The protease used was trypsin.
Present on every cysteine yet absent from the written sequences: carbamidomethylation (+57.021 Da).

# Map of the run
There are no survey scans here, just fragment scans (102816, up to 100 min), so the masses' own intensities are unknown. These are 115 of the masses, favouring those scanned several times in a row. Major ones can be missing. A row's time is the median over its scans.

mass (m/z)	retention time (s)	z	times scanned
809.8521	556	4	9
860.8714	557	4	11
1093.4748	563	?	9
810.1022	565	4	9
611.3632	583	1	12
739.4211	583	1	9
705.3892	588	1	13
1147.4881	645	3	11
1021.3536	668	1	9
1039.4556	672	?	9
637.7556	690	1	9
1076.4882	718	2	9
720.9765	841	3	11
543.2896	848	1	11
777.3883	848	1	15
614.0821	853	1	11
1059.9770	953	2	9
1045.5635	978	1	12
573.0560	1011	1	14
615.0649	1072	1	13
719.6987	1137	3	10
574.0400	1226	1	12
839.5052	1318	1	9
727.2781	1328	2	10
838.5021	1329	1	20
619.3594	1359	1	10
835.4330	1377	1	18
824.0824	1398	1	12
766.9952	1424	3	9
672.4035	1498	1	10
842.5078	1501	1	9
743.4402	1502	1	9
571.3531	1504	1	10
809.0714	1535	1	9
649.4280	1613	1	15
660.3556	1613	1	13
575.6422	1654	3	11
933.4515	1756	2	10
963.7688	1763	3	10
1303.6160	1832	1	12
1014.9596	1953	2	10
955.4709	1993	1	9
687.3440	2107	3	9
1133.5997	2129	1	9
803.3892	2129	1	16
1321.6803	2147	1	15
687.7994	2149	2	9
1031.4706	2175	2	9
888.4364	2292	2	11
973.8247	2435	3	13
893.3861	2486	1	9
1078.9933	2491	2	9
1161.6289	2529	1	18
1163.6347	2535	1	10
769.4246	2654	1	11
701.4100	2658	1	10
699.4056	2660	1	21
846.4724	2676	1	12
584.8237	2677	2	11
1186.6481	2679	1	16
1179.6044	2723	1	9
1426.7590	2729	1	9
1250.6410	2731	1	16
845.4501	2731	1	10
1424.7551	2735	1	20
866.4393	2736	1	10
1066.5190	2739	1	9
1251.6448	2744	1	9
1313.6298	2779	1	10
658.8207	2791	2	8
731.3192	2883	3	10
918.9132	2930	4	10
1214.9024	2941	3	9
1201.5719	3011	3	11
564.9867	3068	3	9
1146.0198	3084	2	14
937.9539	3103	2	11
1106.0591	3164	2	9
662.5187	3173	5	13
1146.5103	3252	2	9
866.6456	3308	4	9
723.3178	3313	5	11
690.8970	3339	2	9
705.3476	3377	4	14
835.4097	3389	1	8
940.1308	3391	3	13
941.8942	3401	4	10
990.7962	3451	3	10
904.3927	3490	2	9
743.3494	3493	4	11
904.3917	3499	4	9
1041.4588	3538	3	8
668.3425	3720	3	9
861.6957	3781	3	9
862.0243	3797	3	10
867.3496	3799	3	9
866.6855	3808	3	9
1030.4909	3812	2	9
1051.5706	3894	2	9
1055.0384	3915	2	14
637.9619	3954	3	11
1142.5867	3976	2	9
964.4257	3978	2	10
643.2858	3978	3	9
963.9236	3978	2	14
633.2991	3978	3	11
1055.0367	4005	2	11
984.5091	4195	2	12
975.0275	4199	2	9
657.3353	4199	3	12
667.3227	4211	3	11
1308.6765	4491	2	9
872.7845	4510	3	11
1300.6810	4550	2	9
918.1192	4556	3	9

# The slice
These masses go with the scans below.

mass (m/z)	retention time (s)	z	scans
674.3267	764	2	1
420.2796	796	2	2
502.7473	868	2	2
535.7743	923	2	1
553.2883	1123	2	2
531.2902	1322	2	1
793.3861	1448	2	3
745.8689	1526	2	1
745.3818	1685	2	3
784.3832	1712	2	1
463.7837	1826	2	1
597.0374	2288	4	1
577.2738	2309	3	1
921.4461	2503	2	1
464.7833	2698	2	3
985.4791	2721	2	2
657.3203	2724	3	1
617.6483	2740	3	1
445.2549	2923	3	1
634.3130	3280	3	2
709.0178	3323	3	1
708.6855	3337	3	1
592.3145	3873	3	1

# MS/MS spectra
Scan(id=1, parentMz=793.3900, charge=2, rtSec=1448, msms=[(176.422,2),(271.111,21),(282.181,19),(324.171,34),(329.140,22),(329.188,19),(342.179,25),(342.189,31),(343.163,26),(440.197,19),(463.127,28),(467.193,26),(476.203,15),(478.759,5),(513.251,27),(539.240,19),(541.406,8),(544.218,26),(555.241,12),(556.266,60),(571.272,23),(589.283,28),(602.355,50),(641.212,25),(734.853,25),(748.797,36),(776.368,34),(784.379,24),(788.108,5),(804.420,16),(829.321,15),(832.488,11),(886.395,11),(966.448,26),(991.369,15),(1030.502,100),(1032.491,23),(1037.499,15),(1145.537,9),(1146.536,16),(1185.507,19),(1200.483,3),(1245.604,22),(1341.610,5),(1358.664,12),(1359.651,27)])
Sequence: VQNVDPESDDGLAVK
Est. probability: 90%
Not ruled out: none close
Peak identities: 1030.502 -> y_10 | 556.266 -> b_5 | 602.355 -> y_6 | 324.171 -> b_3-18 | 342.179 -> b_3 | 734.853 -> y_14-18(2+) | 784.379 -> prec-18(2+) | 539.240 -> b_5-17 | 804.420 -> y_8 | 1358.664 -> y_13 | 1145.537 -> y_11 | 1341.610 -> y_13-17

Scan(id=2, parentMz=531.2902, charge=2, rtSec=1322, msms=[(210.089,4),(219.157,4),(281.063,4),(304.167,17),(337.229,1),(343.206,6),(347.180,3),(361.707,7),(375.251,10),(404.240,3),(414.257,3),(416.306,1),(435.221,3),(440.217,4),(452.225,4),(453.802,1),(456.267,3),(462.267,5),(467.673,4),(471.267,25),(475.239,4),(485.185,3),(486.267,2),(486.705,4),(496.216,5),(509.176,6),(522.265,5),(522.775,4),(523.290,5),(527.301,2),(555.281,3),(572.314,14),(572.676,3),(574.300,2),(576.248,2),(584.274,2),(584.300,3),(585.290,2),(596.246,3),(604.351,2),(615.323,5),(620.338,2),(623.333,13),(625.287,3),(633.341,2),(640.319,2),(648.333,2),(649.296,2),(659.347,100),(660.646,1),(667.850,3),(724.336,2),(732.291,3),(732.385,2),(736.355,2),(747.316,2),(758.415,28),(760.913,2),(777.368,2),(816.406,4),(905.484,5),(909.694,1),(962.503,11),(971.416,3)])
Sequence: VGFVSTGAPAR
Est. probability: 99%
Not ruled out: none close
Peak identities: 659.347 -> y_7 | 758.415 -> y_8 | 471.267 -> y_5 | 304.167 -> b_3 | 572.314 -> y_6 | 962.503 -> y_10 | 343.206 -> y_3 | 905.484 -> y_9 | 522.775 -> prec-17(2+) | 435.221 -> internal-FVST | 648.333 -> b_7 | 620.338 -> a_7

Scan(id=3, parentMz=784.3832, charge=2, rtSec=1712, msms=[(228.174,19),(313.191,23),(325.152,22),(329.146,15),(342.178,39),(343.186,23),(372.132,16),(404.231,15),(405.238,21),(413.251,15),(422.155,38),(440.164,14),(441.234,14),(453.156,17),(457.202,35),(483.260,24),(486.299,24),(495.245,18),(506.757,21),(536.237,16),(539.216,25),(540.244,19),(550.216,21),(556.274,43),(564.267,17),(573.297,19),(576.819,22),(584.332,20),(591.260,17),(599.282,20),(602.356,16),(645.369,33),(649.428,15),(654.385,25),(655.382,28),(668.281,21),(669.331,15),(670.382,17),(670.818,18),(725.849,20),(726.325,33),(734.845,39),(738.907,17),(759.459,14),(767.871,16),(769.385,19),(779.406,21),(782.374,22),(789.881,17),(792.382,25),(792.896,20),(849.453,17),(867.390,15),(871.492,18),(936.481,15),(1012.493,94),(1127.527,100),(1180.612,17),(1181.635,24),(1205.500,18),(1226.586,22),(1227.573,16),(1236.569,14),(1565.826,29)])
Sequence: VQNVDPESD(-18.01)DGLAVK
Est. probability: 45%
Not ruled out: VQNVDPESDD(-18.01)GLAVK - 20%; VQNVDPES(-18.01)DDGLAVK - 15%; VQNVDPE(-18.01)SDDGLAVK - 5%; anything else - 15%
These differ only in where the modification sits.
Peak identities (top candidate): 1127.527 -> y_11 | 1012.493 -> y_10 | 556.274 -> b_5 | 342.178 -> b_3 | 734.845 -> y_14(2+) | 457.202 -> internal-QNVD | 726.325 -> y_14-17(2+) | 782.374 -> b_7 | 325.152 -> b_3-17 | 1226.586 -> y_12 | 506.757 -> y_10(2+) | 584.332 -> y_6-18 | 725.849 -> y_14-18(2+) | 769.385 -> y_8-17 | 670.818 -> y_13(2+) | 564.267 -> y_11(2+) | 602.356 -> y_6 | 329.146 -> internal-NVD

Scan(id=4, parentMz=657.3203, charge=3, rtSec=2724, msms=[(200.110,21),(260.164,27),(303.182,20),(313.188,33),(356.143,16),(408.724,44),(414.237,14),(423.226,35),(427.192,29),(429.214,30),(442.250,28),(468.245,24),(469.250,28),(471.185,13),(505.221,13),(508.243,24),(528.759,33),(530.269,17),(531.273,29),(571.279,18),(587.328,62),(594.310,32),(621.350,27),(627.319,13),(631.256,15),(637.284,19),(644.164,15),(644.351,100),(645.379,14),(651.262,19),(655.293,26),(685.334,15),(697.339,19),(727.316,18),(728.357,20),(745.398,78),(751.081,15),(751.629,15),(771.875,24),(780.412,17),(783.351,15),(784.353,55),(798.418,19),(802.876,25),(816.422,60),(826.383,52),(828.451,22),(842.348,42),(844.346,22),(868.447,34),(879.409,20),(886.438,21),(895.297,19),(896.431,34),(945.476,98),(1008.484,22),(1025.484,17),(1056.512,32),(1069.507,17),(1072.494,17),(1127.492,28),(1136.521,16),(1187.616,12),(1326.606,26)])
Sequence: AQLDPEELEEATGQGVGAR
Est. probability: 99%
Not ruled out: none close
Peak identities: 644.351 -> y_7 | 945.476 -> y_10 | 745.398 -> y_8 | 587.328 -> y_6 | 816.422 -> y_9 | 408.724 -> y_9(2+) | 868.447 -> a_8 | 896.431 -> b_8 | 528.759 -> y_11-18(2+) | 313.188 -> b_3 | 594.310 -> y_12(2+) | 1056.512 -> y_11-18 | 1326.606 -> b_12 | 771.875 -> y_15(2+) | 508.243 -> b_5-17 | 728.357 -> y_8-17 | 879.409 -> b_8-17 | 303.182 -> y_3 | 798.418 -> y_9-18 | 637.284 -> b_6-17 | 727.316 -> internal-PEELEE | 1025.484 -> b_9 | 1136.521 -> b_10-18 | 783.351 -> b_7 | 627.319 -> y_7-17 | 1187.616 -> y_12

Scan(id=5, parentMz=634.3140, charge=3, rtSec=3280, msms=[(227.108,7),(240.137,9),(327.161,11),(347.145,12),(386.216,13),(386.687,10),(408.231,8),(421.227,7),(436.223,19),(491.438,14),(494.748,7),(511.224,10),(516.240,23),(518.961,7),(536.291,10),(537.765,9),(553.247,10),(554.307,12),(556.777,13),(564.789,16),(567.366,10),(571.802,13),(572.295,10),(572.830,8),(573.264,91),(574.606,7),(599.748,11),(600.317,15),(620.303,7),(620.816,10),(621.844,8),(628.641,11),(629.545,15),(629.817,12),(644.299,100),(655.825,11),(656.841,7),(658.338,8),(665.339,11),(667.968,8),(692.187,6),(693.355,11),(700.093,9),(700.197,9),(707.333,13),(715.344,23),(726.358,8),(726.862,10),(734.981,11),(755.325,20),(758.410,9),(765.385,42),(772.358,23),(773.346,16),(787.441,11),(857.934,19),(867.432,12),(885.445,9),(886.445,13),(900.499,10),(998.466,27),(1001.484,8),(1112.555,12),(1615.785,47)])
Sequence: EGVSVYHLMLQAGPEDR
Est. probability: 99%
Not ruled out: none close
Peak identities: 644.299 -> y_6 | 573.264 -> y_5 | 1615.785 -> y_14 | 998.466 -> b_9-18 | 516.240 -> y_4 | 772.358 -> b_7 | 715.344 -> y_12(2+) | 755.325 -> y_7-17 | 857.934 -> y_15(2+) | 886.445 -> y_16(2+) | 556.777 -> y_10-17(2+) | 1112.555 -> y_10-17 | 867.432 -> b_8-18 | 693.355 -> b_13(2+) | 655.825 -> b_12-18(2+) | 628.641 -> prec-17(3+) | 620.816 -> b_11-17(2+) | 386.687 -> b_7(2+) | 885.445 -> b_8 | 620.303 -> b_11-18(2+)

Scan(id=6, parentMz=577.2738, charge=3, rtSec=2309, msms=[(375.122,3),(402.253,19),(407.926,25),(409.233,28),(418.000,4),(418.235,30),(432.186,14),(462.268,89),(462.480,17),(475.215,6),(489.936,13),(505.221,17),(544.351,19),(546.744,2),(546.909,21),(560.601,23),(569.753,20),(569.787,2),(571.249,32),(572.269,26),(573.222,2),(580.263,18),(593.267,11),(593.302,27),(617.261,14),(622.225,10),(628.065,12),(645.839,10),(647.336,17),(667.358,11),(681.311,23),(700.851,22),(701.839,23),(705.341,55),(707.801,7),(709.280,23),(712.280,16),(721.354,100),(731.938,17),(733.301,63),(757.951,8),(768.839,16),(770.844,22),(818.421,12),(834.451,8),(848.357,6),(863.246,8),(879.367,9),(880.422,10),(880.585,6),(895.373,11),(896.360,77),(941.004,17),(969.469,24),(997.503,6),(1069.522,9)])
Sequence: DDSKN(+0.98)TAYLQMN(+0.98)SLK
Est. probability: 40%
Not ruled out: anything else - 60%
Peak identities: 721.354 -> y_6 | 896.360 -> b_8 | 733.301 -> b_7 | 593.302 -> y_5 | 505.221 -> b_9(2+) | 834.451 -> y_7 | 997.503 -> y_8

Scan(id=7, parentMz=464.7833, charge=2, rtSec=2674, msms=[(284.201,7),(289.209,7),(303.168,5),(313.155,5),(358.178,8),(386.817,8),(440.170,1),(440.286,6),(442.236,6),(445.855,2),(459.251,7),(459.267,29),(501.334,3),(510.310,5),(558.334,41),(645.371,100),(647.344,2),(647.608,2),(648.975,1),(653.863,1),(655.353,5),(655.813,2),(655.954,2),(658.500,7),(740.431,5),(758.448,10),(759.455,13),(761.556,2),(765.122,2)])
Sequence: GLLSVGNLR
Est. probability: 99%
Not ruled out: none close
Peak identities: 645.371 -> y_6 | 558.334 -> y_5 | 459.267 -> y_4 | 758.448 -> y_7 | 284.201 -> b_3 | 442.236 -> y_4-17 | 740.431 -> y_7-18

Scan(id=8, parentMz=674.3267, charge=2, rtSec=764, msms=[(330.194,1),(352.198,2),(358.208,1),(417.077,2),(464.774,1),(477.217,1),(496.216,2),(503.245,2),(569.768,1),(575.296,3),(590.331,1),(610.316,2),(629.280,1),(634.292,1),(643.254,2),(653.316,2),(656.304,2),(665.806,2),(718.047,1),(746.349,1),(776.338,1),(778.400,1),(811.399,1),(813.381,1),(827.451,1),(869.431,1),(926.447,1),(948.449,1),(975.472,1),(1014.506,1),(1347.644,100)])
Sequence: RQDTAALDGNMR
Est. probability: 60%
Not ruled out: anything else - 40%
Peak identities: 1347.644 -> prec | 665.806 -> prec-17(2+) | 477.217 -> y_4 | 948.449 -> y_9

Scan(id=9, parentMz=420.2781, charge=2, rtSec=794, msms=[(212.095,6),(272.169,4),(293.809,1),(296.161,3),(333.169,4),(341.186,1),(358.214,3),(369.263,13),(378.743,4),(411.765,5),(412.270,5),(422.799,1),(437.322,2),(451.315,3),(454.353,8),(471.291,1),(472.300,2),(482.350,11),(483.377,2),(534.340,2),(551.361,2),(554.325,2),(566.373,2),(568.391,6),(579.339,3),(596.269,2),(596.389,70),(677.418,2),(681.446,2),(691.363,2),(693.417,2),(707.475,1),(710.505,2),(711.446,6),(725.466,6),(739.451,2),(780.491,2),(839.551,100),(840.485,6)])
Sequence: no reliable match

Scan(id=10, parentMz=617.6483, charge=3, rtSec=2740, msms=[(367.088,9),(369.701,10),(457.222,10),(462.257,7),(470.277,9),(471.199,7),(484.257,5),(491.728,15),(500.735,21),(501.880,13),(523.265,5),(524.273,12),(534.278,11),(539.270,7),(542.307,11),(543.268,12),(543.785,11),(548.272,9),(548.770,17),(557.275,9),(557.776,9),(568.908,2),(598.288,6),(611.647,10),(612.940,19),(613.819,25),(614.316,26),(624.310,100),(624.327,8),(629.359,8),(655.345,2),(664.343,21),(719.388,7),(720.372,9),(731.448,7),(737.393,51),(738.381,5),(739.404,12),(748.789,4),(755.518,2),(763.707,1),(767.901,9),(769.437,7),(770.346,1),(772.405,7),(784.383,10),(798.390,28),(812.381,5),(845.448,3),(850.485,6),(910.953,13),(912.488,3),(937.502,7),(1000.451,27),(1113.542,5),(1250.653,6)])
Sequence: unassigned

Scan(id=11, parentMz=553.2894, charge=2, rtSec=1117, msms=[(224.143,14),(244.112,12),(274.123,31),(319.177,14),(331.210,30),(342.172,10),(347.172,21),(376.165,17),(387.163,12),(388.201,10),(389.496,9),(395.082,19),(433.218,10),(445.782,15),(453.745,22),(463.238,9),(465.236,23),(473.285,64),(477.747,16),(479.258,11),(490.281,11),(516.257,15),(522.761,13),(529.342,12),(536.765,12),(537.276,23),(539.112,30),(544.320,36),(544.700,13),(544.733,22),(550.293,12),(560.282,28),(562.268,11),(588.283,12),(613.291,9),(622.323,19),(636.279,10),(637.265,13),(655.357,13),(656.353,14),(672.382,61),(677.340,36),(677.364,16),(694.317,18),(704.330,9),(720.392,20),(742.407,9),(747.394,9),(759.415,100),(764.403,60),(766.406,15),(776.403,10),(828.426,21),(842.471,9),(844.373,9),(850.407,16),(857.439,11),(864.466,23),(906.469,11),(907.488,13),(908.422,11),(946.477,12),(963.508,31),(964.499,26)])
Sequence: AAGFSQAAAVGR
Est. probability: 99%
Not ruled out: none close
Peak identities: 759.415 -> y_8 | 473.285 -> y_5 | 672.382 -> y_7 | 544.320 -> y_6 | 963.508 -> y_10 | 331.210 -> y_3 | 453.745 -> y_9(2+) | 347.172 -> b_4 | 319.177 -> a_4 | 655.357 -> y_7-17 | 946.477 -> y_10-17 | 562.268 -> b_6 | 704.330 -> b_8

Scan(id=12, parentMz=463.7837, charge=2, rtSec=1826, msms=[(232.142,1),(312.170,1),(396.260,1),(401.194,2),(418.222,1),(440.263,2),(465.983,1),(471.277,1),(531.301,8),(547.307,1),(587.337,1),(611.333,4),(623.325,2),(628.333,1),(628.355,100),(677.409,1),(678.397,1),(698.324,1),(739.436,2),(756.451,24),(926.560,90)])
Sequence: GIKPLWGR
Est. probability: 99%
Not ruled out: none close
Peak identities: 628.355 -> y_5 | 926.560 -> prec | 756.451 -> y_6 | 531.301 -> y_4 | 611.333 -> y_5-17 | 401.194 -> y_3-17 | 739.436 -> y_6-17 | 418.222 -> y_3 | 677.409 -> b_6-18 | 396.260 -> b_4 | 678.397 -> b_6-17 | 232.142 -> y_2

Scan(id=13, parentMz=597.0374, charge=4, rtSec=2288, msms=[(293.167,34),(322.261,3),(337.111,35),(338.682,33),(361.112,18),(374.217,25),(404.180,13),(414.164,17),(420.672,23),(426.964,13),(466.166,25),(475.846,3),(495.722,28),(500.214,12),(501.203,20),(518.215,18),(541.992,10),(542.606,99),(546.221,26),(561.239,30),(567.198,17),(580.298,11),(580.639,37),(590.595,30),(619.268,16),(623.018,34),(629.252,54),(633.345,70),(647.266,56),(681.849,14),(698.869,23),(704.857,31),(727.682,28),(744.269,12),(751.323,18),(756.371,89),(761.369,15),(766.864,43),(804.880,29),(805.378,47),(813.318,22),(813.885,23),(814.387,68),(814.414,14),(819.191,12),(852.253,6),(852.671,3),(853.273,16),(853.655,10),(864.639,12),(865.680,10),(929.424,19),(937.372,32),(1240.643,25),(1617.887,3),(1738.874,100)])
Sequence: TSQNSELNN(+0.98)MQDLVEDYKKK
Est. probability: 75%
Not ruled out: TSQNSELN(+0.98)NMQDLVEDYKKK - 10%; anything else - 15%
These differ only in where the modification sits.
Peak identities (top candidate): 1738.874 -> y_14 | 542.606 -> y_13(3+) | 756.371 -> y_12(2+) | 633.345 -> y_10(2+) | 647.266 -> b_6 | 629.252 -> b_6-18 | 805.378 -> y_13-17(2+) iso1 | 804.880 -> y_13-17(2+) | 698.869 -> y_11(2+) | 501.203 -> b_5-17 | 518.215 -> b_5 | 414.164 -> b_4-17 | 619.268 -> a_6 | 500.214 -> b_5-18 | 580.298 -> y_14(3+)

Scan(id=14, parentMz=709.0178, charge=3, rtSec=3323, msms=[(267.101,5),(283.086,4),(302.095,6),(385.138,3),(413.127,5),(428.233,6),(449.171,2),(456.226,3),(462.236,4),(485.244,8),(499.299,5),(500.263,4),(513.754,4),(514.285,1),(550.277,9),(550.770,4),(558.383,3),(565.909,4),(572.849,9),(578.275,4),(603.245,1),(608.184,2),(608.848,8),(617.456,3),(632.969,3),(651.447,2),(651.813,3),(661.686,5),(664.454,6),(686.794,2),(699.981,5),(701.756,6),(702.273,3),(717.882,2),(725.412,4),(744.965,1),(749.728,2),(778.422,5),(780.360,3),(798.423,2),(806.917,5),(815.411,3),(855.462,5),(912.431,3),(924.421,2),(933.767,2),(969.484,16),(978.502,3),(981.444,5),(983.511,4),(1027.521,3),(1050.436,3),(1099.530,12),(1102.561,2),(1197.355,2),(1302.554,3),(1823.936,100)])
Sequence: DGEPPRQFVEN(+0.98)GEFYVLK
Est. probability: 60%
Not ruled out: anything else - 40%
Peak identities: 1823.936 -> y_15 | 1099.530 -> y_9 | 550.277 -> y_9(2+) | 428.233 -> y_7(2+) | 302.095 -> b_3 | 981.444 -> b_17-17(2+) | 855.462 -> y_7 | 725.412 -> internal-PPRQFV | 578.275 -> b_10(2+) | 513.754 -> b_9(2+) | 815.411 -> y_13(2+) | 780.360 -> b_7 | 924.421 -> b_16-18(2+)

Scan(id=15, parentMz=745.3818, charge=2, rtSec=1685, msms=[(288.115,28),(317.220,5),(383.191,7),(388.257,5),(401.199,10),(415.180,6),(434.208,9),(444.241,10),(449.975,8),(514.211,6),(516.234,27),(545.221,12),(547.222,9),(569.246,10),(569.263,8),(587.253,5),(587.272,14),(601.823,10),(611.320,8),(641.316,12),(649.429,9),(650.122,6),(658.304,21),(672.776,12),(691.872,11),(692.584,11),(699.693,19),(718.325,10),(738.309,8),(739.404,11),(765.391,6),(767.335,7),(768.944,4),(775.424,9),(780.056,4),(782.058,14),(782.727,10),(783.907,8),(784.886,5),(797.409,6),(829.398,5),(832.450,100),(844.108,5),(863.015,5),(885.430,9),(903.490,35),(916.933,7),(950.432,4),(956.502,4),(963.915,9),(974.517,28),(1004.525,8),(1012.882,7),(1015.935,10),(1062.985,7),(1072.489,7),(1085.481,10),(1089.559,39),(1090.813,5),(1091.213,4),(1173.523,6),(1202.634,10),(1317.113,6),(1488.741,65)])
Sequence: TDALDAAGNTTAAIGK
Est. probability: 99%
Not ruled out: none close
Peak identities: 832.450 -> y_9 | 1089.559 -> y_12 | 903.490 -> y_10 | 288.115 -> b_3 | 974.517 -> y_11 | 516.234 -> b_5 | 658.304 -> b_7 | 587.272 -> b_6 | 401.199 -> b_4 | 601.823 -> y_13(2+) | 1085.481 -> b_12-17 | 1202.634 -> y_13 | 775.424 -> y_8 | 569.263 -> b_6-18 | 383.191 -> b_4-18 | 1173.523 -> b_13 | 415.180 -> internal-DALD | 317.220 -> y_3 | 388.257 -> y_4 | 956.502 -> y_11-18

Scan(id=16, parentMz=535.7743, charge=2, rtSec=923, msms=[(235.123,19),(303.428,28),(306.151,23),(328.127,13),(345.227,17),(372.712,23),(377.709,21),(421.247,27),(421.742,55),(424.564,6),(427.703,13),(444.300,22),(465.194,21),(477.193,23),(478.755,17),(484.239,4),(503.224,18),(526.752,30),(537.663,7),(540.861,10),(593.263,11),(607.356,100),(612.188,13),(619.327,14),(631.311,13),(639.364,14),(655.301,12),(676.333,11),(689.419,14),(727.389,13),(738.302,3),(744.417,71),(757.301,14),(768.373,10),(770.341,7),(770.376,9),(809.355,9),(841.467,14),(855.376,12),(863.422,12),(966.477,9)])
Sequence: NDPHYVGLR
Est. probability: 99%
Not ruled out: none close
Peak identities: 607.356 -> y_5 | 744.417 -> y_6 | 372.712 -> y_6(2+) | 444.300 -> y_4 | 345.227 -> y_3 | 478.755 -> y_8(2+) | 841.467 -> y_7 | 727.389 -> y_6-17

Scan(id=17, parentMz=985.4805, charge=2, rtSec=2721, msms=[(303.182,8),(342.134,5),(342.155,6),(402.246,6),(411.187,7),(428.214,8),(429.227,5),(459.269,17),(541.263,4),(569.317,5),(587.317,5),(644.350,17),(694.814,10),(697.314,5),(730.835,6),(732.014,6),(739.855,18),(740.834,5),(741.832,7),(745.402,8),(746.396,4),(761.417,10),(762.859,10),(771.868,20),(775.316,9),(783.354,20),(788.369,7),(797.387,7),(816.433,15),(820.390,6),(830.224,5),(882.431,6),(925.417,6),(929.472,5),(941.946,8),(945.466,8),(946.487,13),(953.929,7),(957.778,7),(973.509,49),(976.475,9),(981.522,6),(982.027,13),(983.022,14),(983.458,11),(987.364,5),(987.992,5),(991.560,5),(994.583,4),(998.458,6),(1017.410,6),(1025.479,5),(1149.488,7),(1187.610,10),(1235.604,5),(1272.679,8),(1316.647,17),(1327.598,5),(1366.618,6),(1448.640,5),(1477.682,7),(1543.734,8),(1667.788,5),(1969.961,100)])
Same neutral mass as scan 4, at another charge and at about the same time. Recurring here: that scan's b_9, y_3, y_7, y_8, y_9, y_10, y_12 and y_15(2+).
Sequence: AQLDPEELEEATGQGVGAR
Est. probability: 99%
Not ruled out: none close
Peak identities: 1969.961 -> prec | 783.354 -> b_7 | 771.868 -> y_15(2+) | 459.269 -> y_5 | 644.350 -> y_7 | 1316.647 -> y_13 | 816.433 -> y_9 | 762.859 -> y_15-18(2+) | 1187.610 -> y_12 | 976.475 -> prec-18(2+) | 428.214 -> b_4 | 303.182 -> y_3 | 945.466 -> y_10 | 745.402 -> y_8 | 411.187 -> b_4-17 | 820.390 -> y_16-18(2+) | 402.246 -> y_4 | 1366.618 -> b_13-17 | 1667.788 -> b_16 | 1025.479 -> b_9

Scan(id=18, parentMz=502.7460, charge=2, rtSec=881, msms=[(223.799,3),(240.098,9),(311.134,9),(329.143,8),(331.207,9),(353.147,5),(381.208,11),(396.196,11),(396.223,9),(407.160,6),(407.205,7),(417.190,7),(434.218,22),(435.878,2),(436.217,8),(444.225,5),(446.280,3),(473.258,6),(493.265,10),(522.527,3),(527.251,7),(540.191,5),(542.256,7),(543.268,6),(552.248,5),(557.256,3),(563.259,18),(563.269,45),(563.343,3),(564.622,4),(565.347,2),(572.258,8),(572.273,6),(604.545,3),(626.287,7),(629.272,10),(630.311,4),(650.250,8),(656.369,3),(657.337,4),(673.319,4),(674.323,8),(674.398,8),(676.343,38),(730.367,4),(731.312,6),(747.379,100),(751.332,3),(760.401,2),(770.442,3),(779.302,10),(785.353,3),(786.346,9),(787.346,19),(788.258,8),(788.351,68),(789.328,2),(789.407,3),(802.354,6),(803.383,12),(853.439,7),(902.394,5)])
Sequence: EQALECVR
Est. probability: 99%
Not ruled out: none close
Peak identities: 747.379 -> y_6 | 676.343 -> y_5 | 434.218 -> y_3 | 563.259 -> y_4 | 311.134 -> b_3-18 | 240.098 -> b_2-18 | 329.143 -> b_3 | 417.190 -> y_3-17

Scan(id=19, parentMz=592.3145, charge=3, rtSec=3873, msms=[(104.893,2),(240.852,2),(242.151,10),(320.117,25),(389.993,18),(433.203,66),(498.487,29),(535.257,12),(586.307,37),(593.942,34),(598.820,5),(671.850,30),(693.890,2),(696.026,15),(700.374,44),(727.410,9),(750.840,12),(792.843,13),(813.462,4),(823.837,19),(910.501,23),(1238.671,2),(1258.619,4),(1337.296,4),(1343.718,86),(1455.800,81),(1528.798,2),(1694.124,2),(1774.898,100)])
Sequence: N(+0.98)GFLFGEVPIN(+0.98)GQPRK
Est. probability: 40%
Not ruled out: N(+0.98)GFLFGEVPINGQ(+0.98)PRK - 5%; anything else - 55%
These differ only in where the modification sits.
Peak identities (top candidate): 1774.898 -> prec | 1455.800 -> y_13 | 433.203 -> b_4 | 700.374 -> y_6 | 586.307 -> prec-18(3+) | 671.850 -> y_12(2+) | 910.501 -> y_8 | 813.462 -> y_7

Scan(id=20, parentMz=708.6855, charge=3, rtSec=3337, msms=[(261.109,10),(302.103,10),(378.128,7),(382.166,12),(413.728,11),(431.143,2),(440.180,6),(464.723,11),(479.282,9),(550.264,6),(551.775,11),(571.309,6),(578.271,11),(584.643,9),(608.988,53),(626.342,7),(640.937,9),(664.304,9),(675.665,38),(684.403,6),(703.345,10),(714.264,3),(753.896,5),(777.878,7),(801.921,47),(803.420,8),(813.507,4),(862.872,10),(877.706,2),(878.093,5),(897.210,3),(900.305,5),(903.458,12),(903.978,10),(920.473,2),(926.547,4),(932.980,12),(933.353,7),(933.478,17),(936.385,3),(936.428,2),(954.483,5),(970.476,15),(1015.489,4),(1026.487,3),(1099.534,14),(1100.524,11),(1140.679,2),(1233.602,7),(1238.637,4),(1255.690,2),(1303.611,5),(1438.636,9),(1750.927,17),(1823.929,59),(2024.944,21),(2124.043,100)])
Sequence: VCDFPSYDTINKLPEAVR
Est. probability: 90%
Not ruled out: none close
Peak identities: 2124.043 -> prec | 801.921 -> y_14(2+) | 2024.944 -> y_17 | 933.478 -> y_16(2+) iso1 | 932.980 -> y_16(2+) | 571.309 -> y_5 | 684.403 -> y_6 | 926.547 -> y_8 | 1140.679 -> y_10 | 1255.690 -> y_11

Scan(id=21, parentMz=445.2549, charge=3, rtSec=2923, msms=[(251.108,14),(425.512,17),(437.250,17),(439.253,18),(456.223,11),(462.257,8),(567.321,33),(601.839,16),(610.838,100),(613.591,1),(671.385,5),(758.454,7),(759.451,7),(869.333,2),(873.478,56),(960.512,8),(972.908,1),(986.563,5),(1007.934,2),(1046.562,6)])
Sequence: ISFIDGDKGILR
Est. probability: 99%
Not ruled out: none close
Peak identities: 610.838 -> y_11(2+) | 873.478 -> y_8 | 567.321 -> y_10(2+) | 439.253 -> prec-18(3+) | 437.250 -> y_8(2+) | 601.839 -> y_11-18(2+) | 758.454 -> y_7 | 1046.562 -> b_10 | 986.563 -> y_9

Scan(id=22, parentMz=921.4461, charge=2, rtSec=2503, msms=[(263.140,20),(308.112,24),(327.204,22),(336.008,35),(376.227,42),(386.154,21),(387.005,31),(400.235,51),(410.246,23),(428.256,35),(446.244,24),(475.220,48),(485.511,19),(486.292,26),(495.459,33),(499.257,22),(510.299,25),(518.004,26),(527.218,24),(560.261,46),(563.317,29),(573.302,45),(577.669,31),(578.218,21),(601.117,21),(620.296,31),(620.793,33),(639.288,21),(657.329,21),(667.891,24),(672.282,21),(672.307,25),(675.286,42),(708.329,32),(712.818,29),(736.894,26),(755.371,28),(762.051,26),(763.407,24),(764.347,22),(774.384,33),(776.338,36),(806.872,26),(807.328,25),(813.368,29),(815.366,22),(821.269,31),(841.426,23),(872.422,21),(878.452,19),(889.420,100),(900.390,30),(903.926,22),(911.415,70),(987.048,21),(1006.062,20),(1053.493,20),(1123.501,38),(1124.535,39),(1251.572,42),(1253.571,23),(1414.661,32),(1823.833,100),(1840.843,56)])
Sequence: VLNTYQAYLTDCPQR
Est. probability: 99%
Not ruled out: none close
Peak identities: 889.420 -> y_7 | 400.235 -> y_3 | 560.261 -> y_4 | 573.302 -> b_5-18 | 675.286 -> y_5 | 1251.572 -> y_10 | 1123.501 -> y_9 | 776.338 -> y_6 | 428.256 -> b_4 | 1414.661 -> y_11 | 806.872 -> y_13-17(2+) | 410.246 -> b_4-18 | 815.366 -> y_13(2+) | 327.204 -> b_3

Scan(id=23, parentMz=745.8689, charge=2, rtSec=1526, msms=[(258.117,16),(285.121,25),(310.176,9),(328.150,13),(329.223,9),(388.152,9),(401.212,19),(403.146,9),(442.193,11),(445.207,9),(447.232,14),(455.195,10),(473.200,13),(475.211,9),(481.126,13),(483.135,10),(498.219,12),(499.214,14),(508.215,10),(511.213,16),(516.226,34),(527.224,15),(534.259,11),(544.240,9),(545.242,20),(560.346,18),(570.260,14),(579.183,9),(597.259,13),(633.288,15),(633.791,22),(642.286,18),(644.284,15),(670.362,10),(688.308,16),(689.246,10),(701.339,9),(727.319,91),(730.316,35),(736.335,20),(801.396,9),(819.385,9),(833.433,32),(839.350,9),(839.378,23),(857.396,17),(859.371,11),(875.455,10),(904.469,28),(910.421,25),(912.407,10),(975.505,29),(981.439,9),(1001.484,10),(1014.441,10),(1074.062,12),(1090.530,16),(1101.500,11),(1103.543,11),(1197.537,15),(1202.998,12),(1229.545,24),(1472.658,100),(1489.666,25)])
Against scan 15, the neutral mass is about 0.97 Da heavier. Shared peaks include scan 15's b_5. Shifted by that mass: that scan's y_9 to 833.433, y_10 to 904.469, y_11 to 975.505, y_12 to 1090.530.
Sequence: TDALDAAGN(+0.98)TTAAIGK
Est. probability: 80%
Not ruled out: anything else - 20%
Peak identities: 516.226 -> b_5 | 833.433 -> y_9 | 975.505 -> y_11 | 904.469 -> y_10 | 1090.530 -> y_12 | 498.219 -> b_5-18 | 1014.441 -> b_11-18

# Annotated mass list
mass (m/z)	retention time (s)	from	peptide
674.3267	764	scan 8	RQDTAALDGNMR (uncertain)
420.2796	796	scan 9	unlabelled
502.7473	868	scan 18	EQALECVR
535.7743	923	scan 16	NDPHYVGLR
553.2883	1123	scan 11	AAGFSQAAAVGR
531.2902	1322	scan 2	VGFVSTGAPAR
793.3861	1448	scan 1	VQNVDPESDDGLAVK
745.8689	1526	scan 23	TDALDAAGN(+0.98)TTAAIGK (uncertain)
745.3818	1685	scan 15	TDALDAAGNTTAAIGK
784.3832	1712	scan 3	VQNVDPESD(-18.01)DGLAVK (site uncertain)
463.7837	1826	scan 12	GIKPLWGR
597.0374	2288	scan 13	TSQNSELNN(+0.98)MQDLVEDYKKK (site uncertain)
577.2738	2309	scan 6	DDSKN(+0.98)TAYLQMN(+0.98)SLK (only a guess)
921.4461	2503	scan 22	VLNTYQAYLTDCPQR
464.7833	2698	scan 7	GLLSVGNLR
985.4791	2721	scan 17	AQLDPEELEEATGQGVGAR
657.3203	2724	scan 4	AQLDPEELEEATGQGVGAR
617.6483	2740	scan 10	unlabelled
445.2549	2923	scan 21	ISFIDGDKGILR
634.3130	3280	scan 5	EGVSVYHLMLQAGPEDR
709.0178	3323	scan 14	DGEPPRQFVEN(+0.98)GEFYVLK (uncertain)
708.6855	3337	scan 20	VCDFPSYDTINKLPEAVR
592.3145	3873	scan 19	N(+0.98)GFLFGEVPIN(+0.98)GQPRK (only a guess)